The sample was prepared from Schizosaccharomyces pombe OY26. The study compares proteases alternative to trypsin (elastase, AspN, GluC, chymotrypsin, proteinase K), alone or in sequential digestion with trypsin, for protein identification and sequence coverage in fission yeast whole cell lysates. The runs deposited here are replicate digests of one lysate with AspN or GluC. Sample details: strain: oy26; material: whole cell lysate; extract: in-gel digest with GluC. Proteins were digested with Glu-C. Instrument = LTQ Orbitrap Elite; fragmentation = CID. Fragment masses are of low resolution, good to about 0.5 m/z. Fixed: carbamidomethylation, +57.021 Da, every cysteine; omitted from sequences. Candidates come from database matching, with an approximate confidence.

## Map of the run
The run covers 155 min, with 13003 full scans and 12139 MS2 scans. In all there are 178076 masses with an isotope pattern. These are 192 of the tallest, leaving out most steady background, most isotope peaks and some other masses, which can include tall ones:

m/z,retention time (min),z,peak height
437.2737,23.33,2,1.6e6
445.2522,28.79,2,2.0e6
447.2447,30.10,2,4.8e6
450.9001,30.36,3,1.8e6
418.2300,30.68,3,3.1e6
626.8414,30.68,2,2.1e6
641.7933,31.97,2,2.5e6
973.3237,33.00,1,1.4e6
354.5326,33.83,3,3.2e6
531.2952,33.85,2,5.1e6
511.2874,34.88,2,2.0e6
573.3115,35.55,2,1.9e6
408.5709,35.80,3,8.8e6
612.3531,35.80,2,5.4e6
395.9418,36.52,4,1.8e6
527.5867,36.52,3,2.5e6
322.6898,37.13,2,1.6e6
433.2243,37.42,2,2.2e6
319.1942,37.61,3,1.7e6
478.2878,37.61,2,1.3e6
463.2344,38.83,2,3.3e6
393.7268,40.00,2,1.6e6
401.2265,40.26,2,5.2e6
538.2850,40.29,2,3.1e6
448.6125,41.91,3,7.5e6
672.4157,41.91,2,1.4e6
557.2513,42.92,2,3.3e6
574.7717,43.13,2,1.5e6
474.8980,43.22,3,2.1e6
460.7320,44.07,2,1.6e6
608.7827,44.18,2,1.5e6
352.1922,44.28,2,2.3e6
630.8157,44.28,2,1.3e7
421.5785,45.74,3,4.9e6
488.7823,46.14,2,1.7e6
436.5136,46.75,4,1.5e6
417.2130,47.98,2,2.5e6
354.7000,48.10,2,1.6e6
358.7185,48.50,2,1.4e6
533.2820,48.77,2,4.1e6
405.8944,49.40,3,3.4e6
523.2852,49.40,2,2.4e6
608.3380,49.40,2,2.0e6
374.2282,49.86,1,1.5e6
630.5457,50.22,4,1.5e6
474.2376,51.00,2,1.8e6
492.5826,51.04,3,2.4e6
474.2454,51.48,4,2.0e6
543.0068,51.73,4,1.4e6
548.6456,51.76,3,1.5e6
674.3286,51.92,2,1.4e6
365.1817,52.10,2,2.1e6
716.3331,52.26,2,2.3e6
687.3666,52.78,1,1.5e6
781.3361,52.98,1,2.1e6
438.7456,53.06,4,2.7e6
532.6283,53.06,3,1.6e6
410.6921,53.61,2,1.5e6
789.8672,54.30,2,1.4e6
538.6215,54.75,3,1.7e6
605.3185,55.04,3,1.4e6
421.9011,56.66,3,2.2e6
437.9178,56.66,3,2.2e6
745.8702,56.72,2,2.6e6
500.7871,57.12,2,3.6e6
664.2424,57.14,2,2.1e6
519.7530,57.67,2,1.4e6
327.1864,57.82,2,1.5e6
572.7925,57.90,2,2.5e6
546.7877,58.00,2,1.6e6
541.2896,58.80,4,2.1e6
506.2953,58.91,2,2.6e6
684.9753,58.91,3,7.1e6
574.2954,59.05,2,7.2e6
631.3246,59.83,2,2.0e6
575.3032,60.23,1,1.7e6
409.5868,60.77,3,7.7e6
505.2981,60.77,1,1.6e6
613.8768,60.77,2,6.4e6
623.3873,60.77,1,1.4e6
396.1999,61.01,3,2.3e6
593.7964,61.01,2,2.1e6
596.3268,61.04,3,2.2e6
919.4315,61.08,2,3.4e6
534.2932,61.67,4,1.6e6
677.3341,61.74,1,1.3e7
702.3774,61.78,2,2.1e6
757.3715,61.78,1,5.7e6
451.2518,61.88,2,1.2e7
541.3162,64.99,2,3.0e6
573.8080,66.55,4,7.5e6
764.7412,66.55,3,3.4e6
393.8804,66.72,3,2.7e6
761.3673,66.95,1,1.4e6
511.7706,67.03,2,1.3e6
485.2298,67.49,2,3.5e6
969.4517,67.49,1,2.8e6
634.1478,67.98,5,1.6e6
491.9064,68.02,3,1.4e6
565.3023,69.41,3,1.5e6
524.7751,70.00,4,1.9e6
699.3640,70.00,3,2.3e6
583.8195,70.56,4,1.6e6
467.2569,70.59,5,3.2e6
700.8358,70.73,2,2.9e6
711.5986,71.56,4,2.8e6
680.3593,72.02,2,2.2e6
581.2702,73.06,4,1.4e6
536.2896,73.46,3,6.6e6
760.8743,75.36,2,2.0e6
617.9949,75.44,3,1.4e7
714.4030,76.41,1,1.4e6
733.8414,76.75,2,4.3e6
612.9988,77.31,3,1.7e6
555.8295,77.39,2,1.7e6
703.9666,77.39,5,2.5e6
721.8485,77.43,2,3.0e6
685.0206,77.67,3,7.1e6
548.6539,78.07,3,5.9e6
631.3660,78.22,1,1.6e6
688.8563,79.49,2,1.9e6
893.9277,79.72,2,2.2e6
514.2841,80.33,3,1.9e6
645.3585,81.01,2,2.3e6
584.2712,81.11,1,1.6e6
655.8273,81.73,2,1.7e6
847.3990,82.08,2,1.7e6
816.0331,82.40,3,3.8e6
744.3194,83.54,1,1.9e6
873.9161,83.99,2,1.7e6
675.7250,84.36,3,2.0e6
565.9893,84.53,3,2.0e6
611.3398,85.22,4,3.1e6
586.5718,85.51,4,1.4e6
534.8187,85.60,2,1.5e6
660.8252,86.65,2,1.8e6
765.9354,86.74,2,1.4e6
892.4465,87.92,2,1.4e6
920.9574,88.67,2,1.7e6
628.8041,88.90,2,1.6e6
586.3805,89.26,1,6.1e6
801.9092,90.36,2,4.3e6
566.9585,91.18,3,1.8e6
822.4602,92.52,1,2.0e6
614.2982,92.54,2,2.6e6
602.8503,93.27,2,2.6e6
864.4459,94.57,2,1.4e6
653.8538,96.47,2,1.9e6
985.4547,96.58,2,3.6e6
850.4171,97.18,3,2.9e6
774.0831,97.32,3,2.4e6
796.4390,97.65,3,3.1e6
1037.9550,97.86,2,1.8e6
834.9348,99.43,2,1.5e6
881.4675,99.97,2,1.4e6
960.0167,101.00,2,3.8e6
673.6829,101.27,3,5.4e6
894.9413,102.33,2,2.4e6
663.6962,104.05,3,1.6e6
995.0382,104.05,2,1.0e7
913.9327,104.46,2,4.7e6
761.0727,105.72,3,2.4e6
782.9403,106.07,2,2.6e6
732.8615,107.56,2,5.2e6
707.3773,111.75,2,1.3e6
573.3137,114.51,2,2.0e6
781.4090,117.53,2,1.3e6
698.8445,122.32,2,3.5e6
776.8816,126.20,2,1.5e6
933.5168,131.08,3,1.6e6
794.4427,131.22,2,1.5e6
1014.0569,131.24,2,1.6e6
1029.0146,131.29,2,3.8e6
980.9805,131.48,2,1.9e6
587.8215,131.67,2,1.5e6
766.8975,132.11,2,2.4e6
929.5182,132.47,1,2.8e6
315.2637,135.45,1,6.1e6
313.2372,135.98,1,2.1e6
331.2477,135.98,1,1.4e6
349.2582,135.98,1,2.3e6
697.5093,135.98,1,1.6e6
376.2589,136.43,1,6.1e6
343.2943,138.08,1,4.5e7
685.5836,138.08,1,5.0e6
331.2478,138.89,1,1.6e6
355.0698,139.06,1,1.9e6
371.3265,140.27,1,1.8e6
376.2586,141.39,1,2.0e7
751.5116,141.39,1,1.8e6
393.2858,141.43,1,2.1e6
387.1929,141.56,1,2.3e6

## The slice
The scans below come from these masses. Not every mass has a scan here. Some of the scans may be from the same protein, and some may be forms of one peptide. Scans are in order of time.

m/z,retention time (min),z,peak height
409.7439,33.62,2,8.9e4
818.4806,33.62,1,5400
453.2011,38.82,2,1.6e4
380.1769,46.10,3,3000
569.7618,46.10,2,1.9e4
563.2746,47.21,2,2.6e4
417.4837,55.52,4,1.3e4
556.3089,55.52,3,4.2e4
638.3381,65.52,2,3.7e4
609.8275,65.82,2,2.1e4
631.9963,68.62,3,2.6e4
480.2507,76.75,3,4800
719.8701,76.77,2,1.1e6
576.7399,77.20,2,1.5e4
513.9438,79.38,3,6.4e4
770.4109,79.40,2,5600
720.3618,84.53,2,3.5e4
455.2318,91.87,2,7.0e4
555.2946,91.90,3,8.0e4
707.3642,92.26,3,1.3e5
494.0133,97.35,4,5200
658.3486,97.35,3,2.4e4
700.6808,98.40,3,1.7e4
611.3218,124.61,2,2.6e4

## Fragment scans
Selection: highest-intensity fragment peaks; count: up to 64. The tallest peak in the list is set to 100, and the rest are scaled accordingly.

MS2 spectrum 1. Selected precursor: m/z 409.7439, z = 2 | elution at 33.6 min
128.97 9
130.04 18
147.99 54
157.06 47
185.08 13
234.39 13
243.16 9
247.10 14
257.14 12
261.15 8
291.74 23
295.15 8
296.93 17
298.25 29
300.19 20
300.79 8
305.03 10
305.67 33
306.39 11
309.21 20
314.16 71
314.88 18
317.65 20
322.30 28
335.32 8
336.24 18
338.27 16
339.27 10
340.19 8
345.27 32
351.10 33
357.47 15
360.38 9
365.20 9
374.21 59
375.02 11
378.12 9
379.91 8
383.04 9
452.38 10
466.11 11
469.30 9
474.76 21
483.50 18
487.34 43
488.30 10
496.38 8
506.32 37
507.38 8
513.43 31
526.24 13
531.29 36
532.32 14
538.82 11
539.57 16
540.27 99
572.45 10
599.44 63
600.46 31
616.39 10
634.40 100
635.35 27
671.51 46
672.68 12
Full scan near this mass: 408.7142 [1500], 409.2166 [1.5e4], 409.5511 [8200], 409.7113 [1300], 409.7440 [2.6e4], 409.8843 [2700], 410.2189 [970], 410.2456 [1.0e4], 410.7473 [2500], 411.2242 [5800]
Putative peptide: ALKKMVE
Match probability: 99%
Could also be: nothing close
Annotation: y1 147.99, a2 157.06, b2 185.08, y2 247.10, b3-H2O 295.15, y6²⁺ 374.21, y3 378.12, y4 506.32, y4 iso1 507.38, b5 572.45, y5 634.40, y5 iso1 635.35, b6 671.51, b6 iso1 672.68

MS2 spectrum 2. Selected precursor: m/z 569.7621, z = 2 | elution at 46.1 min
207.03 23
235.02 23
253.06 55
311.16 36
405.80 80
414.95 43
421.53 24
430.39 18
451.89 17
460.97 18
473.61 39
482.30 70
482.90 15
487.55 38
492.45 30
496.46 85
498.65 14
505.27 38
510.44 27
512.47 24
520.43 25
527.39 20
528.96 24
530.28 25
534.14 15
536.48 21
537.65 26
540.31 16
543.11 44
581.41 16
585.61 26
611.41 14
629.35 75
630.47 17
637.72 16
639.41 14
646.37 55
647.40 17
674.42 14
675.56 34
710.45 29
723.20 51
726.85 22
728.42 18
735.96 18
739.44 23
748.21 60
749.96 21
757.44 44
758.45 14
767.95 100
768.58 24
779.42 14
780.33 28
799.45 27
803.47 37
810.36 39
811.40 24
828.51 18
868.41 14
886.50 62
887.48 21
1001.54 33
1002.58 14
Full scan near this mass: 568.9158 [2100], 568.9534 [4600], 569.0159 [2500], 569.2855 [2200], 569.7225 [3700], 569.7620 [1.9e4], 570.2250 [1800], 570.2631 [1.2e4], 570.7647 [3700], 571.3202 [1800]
Putative peptide: HDSAFAKAYE
Match probability: 99%
Could also be: nothing close
Annotation: b2 253.06, y2 311.16, b8²⁺ 414.95, b9²⁺ 496.46, y4 510.44, a5 530.28, b5-H2O 540.31, y5 581.41, b6-H2O 611.41, b6 629.35, b6 iso1 630.47, y6-H2O 710.45, y6 728.42, b7-H2O 739.44, b7 757.44, b7 iso1 758.45, y7 799.45, b8 828.51, y8 886.50, y8 iso1 887.48, y9 1001.54, y9 iso1 1002.58

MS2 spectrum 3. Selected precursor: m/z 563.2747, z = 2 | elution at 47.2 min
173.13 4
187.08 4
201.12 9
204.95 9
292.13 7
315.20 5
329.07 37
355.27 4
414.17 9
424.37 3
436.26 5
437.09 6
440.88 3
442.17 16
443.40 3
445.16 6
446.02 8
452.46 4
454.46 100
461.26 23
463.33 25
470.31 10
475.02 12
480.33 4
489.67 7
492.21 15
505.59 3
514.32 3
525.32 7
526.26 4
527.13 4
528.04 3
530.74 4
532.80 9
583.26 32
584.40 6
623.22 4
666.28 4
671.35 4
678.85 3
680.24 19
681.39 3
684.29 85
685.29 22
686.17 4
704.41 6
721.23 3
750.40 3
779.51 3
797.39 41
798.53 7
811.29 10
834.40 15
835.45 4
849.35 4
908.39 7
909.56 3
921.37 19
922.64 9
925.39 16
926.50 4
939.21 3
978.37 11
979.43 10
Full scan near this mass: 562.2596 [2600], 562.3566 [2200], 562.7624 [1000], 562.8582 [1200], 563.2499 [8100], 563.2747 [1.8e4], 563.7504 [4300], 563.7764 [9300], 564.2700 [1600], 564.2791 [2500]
Putative peptide: not identified

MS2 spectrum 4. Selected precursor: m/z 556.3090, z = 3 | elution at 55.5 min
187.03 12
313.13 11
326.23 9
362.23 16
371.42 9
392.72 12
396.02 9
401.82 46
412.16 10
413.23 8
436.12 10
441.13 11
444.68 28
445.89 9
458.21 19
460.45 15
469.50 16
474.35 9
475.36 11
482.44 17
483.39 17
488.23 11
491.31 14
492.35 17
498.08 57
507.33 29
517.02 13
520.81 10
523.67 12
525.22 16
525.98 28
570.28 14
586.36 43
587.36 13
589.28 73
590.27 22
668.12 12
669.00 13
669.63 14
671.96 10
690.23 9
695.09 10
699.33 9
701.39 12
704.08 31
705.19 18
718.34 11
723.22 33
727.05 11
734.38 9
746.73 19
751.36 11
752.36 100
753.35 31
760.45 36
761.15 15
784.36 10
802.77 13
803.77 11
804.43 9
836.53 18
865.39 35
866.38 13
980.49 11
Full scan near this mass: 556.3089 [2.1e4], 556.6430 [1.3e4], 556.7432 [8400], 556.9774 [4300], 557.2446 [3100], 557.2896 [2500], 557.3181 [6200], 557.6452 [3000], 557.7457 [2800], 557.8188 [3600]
Putative peptide: TIRSKTDLYTRALE
Match probability: 99%
Could also be: nothing close
Annotation: b7²⁺ 401.82, b4 or b8²⁺ 458.21, y4 488.23, b5 586.36, b5 iso1 587.36, y5 589.28, b12²⁺ 704.08, y12²⁺ 727.05, y6-H2O 734.38, y6 752.36, y6 iso1 753.35, b13²⁺ 760.45, b7-H2O 784.36, y7 865.39, y7 iso1 866.38, y8 980.49

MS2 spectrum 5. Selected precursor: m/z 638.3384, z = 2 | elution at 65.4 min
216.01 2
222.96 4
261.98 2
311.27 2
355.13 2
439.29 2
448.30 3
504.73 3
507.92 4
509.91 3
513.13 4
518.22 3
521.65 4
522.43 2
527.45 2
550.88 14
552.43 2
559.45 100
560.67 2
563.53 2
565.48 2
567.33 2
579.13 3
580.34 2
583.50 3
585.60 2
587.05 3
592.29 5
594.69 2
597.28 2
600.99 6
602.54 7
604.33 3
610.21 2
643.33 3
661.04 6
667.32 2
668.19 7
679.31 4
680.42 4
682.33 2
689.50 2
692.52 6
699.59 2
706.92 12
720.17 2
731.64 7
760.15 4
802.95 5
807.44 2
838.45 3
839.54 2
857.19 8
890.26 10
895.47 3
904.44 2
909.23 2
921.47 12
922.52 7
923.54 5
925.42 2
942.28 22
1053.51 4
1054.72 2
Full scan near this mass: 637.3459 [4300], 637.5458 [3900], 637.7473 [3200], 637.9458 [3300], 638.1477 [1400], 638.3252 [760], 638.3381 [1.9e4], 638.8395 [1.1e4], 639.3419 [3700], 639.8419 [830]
Putative peptide: ASPVNQKLSQFG
Match probability: 99%
Could also be: nothing close
Annotation: y2 222.96, b4 355.13, y10²⁺ 559.45, b6-H2O 579.13, b6 597.28, y6 679.31, y7 807.44, b8 838.45, b8 iso1 839.54, y8 921.47, y8 iso1 922.52, b9 925.42, b10 1053.51

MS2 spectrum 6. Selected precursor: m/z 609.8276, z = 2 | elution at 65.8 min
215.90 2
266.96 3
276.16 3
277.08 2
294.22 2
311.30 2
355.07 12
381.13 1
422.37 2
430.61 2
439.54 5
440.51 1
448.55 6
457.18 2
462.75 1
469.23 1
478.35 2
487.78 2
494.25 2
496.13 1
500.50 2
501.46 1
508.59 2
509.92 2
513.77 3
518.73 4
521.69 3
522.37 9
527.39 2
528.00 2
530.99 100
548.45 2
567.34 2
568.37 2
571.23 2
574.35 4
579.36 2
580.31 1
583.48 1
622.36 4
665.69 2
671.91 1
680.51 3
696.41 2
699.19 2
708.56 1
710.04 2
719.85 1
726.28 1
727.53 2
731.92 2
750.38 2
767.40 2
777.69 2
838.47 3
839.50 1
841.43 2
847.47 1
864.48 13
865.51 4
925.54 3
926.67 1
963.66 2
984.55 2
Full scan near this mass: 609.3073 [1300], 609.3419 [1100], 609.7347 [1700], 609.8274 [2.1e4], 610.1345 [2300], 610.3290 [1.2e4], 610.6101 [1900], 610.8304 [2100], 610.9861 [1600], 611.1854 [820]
Relative to scan 5, this peptide measures about 57.02 Da lighter. Recurring here: that scan's b4, b8 and b9. Shifted by that mass, divided by the ion's charge: scan 5's y6 to 622.36 (y5 here), y7 to 750.38 (y6 here), y8 to 864.48 (y7 here), y10²⁺ to 530.99 (y9²⁺ here).
Putative peptide: ASPVNQKLSQF
Match probability: 99%
Could also be: nothing close
Annotation: y2-H2O 276.16, y2 294.22, b4 355.07, y9²⁺ 530.99, y10²⁺ 574.35, b6-H2O 579.36, y5 622.36, y6 750.38, b8 838.47, b8 iso1 839.50, y7 864.48, y7 iso1 865.51, b9 925.54, b9 iso1 926.67

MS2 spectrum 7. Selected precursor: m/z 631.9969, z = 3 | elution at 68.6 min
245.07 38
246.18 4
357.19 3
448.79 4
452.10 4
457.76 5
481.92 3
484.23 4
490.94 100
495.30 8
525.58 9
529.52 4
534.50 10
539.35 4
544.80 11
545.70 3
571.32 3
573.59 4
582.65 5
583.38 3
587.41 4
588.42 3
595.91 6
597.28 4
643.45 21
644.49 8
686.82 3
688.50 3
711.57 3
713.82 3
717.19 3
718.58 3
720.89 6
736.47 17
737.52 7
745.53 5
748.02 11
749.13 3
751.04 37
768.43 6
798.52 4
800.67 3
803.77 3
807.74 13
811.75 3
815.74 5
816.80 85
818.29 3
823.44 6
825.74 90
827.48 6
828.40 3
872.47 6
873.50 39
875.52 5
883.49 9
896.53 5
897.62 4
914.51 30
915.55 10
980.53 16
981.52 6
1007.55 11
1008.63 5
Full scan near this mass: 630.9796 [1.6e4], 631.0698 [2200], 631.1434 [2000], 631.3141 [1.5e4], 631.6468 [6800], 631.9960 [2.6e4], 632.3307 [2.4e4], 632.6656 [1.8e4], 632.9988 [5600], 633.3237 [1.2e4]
Putative peptide: CQKLLPSSPN[Deamidated]GKQPLPE
Match probability: 98%
Could also be: nothing close
Annotation: y2 245.07, b8²⁺ 457.76, y9²⁺ 490.94, y10-H2O²⁺ 525.58, y10²⁺ 534.50, y5 583.38, b5 643.45, b5 iso1 644.49, y7 768.43, b15²⁺ 825.74, b7 827.48, b7 iso1 828.40, y8 883.49, b8-H2O 896.53, b8-H2O iso1 897.62, b8 914.51, b8 iso1 915.55, y9 980.53, y9 iso1 981.52

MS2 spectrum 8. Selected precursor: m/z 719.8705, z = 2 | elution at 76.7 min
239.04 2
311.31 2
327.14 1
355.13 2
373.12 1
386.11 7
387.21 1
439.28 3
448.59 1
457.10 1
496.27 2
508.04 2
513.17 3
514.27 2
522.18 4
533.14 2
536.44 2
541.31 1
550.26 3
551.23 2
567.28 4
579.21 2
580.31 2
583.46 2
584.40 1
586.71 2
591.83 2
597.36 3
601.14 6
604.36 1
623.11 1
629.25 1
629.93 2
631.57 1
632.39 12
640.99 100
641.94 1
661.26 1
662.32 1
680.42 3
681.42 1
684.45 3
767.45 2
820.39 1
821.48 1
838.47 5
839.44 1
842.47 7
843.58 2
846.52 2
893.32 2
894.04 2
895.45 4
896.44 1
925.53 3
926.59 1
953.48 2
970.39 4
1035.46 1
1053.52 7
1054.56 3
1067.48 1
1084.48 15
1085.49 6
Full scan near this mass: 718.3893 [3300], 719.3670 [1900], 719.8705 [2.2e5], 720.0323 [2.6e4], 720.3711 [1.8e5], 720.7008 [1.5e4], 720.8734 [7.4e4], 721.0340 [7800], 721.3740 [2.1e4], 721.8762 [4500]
Relative to scan 5, the neutral mass is about 163.06 Da heavier. Recurring here: that scan's b6, b8, b9 and b10. Moved by the same mass, divided by the ion's charge: that scan's y2 to 386.11 (y3 here), y6 to 842.47 (y7 here), y7 to 970.39 (y8 here), y8 to 1084.48 (y9 here), y10²⁺ to 640.99 (y11²⁺ here).
Putative peptide: ASPVNQKLSQFGY
Match probability: 99%
Could also be: nothing close
Annotation: y3 386.11, y3 iso1 387.21, y4-H2O 496.27, b6-NH3 580.31, b6 597.36, y5 601.14, y11²⁺ 640.99, y12²⁺ 684.45, b8 838.47, b8 iso1 839.44, y7 842.47, y7 iso1 843.58, b9 925.53, b9 iso1 926.59, y8 970.39, b10 1053.52, b10 iso1 1054.56, y9 1084.48, y9 iso1 1085.49

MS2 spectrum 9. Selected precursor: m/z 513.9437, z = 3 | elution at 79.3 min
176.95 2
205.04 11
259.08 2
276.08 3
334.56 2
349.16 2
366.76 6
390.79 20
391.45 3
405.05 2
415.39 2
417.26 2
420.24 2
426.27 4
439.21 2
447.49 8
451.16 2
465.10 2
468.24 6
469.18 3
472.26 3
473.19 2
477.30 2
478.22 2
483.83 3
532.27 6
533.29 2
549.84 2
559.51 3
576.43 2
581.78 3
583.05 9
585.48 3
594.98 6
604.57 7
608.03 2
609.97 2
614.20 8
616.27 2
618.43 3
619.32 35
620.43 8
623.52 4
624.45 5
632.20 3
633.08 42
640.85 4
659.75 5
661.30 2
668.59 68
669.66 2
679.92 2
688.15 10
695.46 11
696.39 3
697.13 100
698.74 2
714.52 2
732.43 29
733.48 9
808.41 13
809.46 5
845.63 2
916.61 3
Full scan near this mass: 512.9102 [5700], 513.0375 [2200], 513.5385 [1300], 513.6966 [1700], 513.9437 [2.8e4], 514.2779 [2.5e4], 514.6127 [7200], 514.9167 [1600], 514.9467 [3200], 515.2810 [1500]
Putative peptide: FGAGYKAILSRVEE
Match probability: 99%
Could also be: nothing close
Annotation: b2 205.04, b3 276.08, a5 468.24, y4 532.27, y4 iso1 533.29, b11²⁺ 583.05, y10²⁺ 604.57, y5 619.32, y5 iso1 620.43, y11²⁺ 633.08, y12²⁺ 668.59, b13-H2O²⁺ or y13-H2O²⁺ 688.15, b7 695.46, b7 iso1 696.39, y13²⁺ or b13²⁺ 697.13, y6 732.43, y6 iso1 733.48, b8 808.41, b8 iso1 809.46, y7 845.63, y8 916.61

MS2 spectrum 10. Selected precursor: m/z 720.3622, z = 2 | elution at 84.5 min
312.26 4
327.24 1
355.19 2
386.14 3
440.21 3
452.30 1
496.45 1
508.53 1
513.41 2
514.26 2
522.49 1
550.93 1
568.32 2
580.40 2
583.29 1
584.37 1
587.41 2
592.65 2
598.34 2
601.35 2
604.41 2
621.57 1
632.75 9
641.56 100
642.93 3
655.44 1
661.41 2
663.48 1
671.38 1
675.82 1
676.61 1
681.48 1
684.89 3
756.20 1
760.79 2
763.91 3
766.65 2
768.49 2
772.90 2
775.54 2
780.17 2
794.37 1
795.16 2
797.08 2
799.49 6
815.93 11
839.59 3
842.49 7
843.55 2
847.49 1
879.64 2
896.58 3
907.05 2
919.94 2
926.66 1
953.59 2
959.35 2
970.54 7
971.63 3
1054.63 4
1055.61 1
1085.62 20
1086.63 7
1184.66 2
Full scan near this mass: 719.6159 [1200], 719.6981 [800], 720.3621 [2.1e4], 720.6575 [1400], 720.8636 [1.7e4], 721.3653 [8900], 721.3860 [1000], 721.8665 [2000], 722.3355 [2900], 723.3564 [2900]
Against scan 8, this peptide measures about 0.98 Da heavier. Recurring here: scan 8's y3, y5, y7, y8 and y12²⁺.
Putative peptide: ASPVN[Deamidated]QKLSQFGY
Match probability: 90%
Could also be: ASPVNQ[Deamidated]KLSQFGY (confidence 10%)
Same sequence; the site is what is uncertain.
Annotation (top candidate): b4 355.19, y3 386.14, y5 601.35, y11-H2O²⁺ or y11-NH3²⁺ 632.75, y11²⁺ 641.56, y12²⁺ 684.89, b8 839.59, y7 842.49, y7 iso1 843.55, y8-NH3 953.59, y8 970.54, y8 iso1 971.63, b10 1054.63, b10 iso1 1055.61, y9 1085.62, y9 iso1 1086.63

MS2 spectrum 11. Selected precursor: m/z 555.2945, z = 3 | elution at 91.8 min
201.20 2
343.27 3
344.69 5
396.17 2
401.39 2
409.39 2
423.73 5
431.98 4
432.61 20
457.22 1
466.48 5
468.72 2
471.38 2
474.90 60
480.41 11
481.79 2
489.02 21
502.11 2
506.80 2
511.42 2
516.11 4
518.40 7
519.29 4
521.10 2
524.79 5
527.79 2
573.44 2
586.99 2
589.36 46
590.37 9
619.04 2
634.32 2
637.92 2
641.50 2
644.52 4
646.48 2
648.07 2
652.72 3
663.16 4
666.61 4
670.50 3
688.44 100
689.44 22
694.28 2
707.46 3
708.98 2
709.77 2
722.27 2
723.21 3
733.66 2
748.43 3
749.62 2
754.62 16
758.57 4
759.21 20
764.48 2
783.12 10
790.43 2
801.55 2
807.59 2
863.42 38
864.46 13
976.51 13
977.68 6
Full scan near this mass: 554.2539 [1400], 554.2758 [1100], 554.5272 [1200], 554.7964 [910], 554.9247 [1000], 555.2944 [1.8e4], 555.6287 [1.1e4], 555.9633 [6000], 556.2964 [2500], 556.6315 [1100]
Putative peptide: VGWKYNDIVAKLEE
Match probability: 99%
Could also be: nothing close
Annotation: b3 343.27, y6²⁺ 344.69, b7²⁺ 432.61, b8²⁺ 489.02, y4 518.40, y5 589.36, y5 iso1 590.37, b11²⁺ 637.92, y6-H2O 670.50, y6 688.44, y6 iso1 689.44, b6 748.43, y12²⁺ 754.62, b13²⁺ 759.21, y13²⁺ 783.12, y7 801.55, b7 863.42, b7 iso1 864.46, b8 976.51, b8 iso1 977.68

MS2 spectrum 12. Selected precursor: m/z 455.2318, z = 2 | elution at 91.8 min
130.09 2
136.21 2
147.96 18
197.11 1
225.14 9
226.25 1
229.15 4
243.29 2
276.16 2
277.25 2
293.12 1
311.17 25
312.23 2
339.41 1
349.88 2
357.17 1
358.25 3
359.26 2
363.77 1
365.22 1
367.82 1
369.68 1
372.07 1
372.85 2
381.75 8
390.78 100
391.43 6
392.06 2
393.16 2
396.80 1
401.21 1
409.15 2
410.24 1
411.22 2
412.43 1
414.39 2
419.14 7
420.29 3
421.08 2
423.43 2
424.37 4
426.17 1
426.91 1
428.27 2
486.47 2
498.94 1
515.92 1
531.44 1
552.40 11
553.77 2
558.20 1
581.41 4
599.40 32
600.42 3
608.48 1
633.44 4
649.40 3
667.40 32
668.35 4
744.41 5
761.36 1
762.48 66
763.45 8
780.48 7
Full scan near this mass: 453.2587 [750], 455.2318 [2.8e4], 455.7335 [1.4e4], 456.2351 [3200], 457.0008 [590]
Putative peptide: EDIKYLE
Match probability: 45%
Could also be: EDIKLYE (confidence 20%); EIDKYLE (confidence 10%); DLKELYE (confidence 10%); another sequence or form (confidence 15%)
Annotation (top candidate): y1 147.96, b3 358.25, y6²⁺ 390.78, y3 424.37, b4 486.47, y4 552.40, b5 649.40, b6-H2O 744.41, b6 762.48, y6 780.48

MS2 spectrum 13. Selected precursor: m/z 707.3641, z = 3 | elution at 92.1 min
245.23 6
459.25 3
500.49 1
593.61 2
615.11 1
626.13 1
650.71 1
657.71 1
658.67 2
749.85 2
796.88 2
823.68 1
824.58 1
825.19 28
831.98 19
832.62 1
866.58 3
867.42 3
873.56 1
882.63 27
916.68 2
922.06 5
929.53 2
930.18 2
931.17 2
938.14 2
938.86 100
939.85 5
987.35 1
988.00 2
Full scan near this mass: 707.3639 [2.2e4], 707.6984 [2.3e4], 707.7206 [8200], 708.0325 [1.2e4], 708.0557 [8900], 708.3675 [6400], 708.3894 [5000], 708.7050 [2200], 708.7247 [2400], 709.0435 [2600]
Putative peptide: GSVLDPNEGIRFRGYTIPE
Match probability: 90%
Could also be: nothing close
Annotation: y2 245.23, y4 459.25, b14²⁺ 749.85, y14²⁺ 825.19, y15²⁺ 882.63, b17-H2O²⁺ 929.53, y16²⁺ or b17²⁺ 938.86

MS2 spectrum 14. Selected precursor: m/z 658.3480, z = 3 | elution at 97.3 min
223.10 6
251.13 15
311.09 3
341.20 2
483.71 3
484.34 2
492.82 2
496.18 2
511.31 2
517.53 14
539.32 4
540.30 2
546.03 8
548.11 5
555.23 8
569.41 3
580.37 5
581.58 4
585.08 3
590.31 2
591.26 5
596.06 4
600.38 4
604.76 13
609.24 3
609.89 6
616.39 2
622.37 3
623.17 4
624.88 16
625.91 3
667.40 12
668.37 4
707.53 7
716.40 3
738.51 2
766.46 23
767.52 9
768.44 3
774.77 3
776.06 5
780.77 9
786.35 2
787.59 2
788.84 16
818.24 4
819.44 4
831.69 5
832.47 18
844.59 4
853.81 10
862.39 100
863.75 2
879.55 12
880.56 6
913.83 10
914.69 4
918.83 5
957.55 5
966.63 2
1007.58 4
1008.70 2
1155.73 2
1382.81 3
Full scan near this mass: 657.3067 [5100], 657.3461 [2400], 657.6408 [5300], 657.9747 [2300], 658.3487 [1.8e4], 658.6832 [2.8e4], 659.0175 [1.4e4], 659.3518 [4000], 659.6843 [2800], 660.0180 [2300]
Putative peptide: HLPKDPMFQLVSRLYE
Match probability: 99%
Could also be: nothing close
Annotation: a2 223.10, b2 251.13, y2 311.09, b8²⁺ 483.71, b13³⁺ 517.53, b14³⁺ 555.23, y4 580.37, b5 591.26, b10²⁺ 604.76, y5 667.40, y5 iso1 668.37, y6 766.46, y6 iso1 767.52, b7 819.44, y14²⁺ 862.39, y7 879.55, y7 iso1 880.56, b15²⁺ 913.83, b8 966.63, y8 1007.58, y8 iso1 1008.70, y11 1382.81

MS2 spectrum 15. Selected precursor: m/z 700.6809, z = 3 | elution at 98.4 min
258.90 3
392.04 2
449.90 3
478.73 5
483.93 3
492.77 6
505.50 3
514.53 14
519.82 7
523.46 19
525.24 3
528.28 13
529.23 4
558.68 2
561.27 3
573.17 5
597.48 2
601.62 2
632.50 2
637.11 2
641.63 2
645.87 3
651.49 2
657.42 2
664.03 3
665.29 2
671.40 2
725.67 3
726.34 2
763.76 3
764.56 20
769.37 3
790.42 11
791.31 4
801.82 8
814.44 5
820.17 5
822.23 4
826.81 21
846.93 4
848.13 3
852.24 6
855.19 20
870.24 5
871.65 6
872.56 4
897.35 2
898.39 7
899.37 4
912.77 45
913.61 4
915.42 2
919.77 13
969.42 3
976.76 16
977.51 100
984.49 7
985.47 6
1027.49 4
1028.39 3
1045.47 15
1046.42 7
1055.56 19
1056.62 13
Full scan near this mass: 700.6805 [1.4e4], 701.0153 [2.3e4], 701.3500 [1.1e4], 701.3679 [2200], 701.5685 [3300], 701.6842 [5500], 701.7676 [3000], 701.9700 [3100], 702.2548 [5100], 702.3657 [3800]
Putative peptide: SGFLRFYLAPKIGEEDEE
Match probability: 99%
Could also be: nothing close
Annotation: y3 392.04, y9-H2O²⁺ or y9-NH3²⁺ 514.53, y9²⁺ 523.46, b9²⁺ 528.28, b5 561.27, b14²⁺ 790.42, b15²⁺ 855.19, b16²⁺ 912.77, b17²⁺ 976.76, b8 984.49, y9 1045.47, y9 iso1 1046.42, b9 1055.56, b9 iso1 1056.62

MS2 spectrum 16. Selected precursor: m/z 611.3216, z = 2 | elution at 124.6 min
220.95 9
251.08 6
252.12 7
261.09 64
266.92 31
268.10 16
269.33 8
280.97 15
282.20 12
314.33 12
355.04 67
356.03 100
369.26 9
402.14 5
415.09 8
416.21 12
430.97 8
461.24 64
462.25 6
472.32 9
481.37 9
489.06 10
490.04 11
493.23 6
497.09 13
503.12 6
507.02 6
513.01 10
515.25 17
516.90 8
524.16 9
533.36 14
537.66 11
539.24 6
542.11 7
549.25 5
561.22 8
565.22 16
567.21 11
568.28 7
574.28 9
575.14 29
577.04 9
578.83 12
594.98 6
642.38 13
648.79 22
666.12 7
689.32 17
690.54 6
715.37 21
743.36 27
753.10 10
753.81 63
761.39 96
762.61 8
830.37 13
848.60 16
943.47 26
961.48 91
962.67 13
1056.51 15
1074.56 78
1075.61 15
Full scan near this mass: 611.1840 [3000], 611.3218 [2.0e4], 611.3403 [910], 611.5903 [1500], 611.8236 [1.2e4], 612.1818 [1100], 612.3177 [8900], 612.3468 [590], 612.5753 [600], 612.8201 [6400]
Putative peptide: unassigned

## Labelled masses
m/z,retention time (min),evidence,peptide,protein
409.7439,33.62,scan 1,ALKKMVE,cit1
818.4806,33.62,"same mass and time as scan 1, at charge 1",ALKKMVE,cit1
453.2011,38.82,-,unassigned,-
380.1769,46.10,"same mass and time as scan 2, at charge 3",HDSAFAKAYE,cit1
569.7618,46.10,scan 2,HDSAFAKAYE,cit1
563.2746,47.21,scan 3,unassigned,-
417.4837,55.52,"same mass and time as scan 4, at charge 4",TIRSKTDLYTRALE,SPAC977.14c (or a close relative)
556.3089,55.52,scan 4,TIRSKTDLYTRALE,SPAC977.14c (or a close relative)
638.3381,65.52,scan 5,ASPVNQKLSQFG,rpl1601
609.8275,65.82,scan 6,ASPVNQKLSQF,rpl1601
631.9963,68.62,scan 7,CQKLLPSSPN[Deamidated]GKQPLPE,cit1
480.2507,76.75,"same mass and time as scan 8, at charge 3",ASPVNQKLSQFGY,rpl1601
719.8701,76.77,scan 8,ASPVNQKLSQFGY,rpl1601
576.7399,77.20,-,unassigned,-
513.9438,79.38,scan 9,FGAGYKAILSRVEE,SPAC977.14c (or a close relative)
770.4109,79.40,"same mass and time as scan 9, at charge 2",FGAGYKAILSRVEE,SPAC977.14c (or a close relative)
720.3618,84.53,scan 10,ASPVN[Deamidated]QKLSQFGY (site uncertain),rpl1601
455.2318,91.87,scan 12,EDIKYLE (only a guess),"SPAC977.14c (or a close relative), if the peptide is right"
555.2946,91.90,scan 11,VGWKYNDIVAKLEE,rpl1601
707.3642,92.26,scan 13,GSVLDPNEGIRFRGYTIPE,cit1
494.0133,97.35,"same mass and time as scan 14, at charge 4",HLPKDPMFQLVSRLYE,cit1
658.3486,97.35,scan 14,HLPKDPMFQLVSRLYE,cit1
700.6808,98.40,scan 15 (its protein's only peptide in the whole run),SGFLRFYLAPKIGEEDEE,pcn1 (rests on one peptide)
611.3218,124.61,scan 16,unassigned,-

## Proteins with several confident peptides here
- Scans 1, 2, 7, 13 and 14: 5 peptides of Probable citrate synthase, mitochondrial (cit1, Q10306). These scans cover residues 101-136, 196-205, 386-401 and 475-481 of its 483 residues.
- Scans 4 and 9: 2 peptides of Putative aryl-alcohol dehydrogenase C977.14c (SPAC977.14c, Q9P7U2). These scans cover residues 258-285 of its 351 residues. Each could also come from a close relative. Scan 12 may belong here too.
- Scans 5, 6, 8, 10 and 11: 4 peptides of Large ribosomal subunit protein uL13B (rpl1601, O42991). These scans cover residues 146-159 and 185-197 of its 197 residues.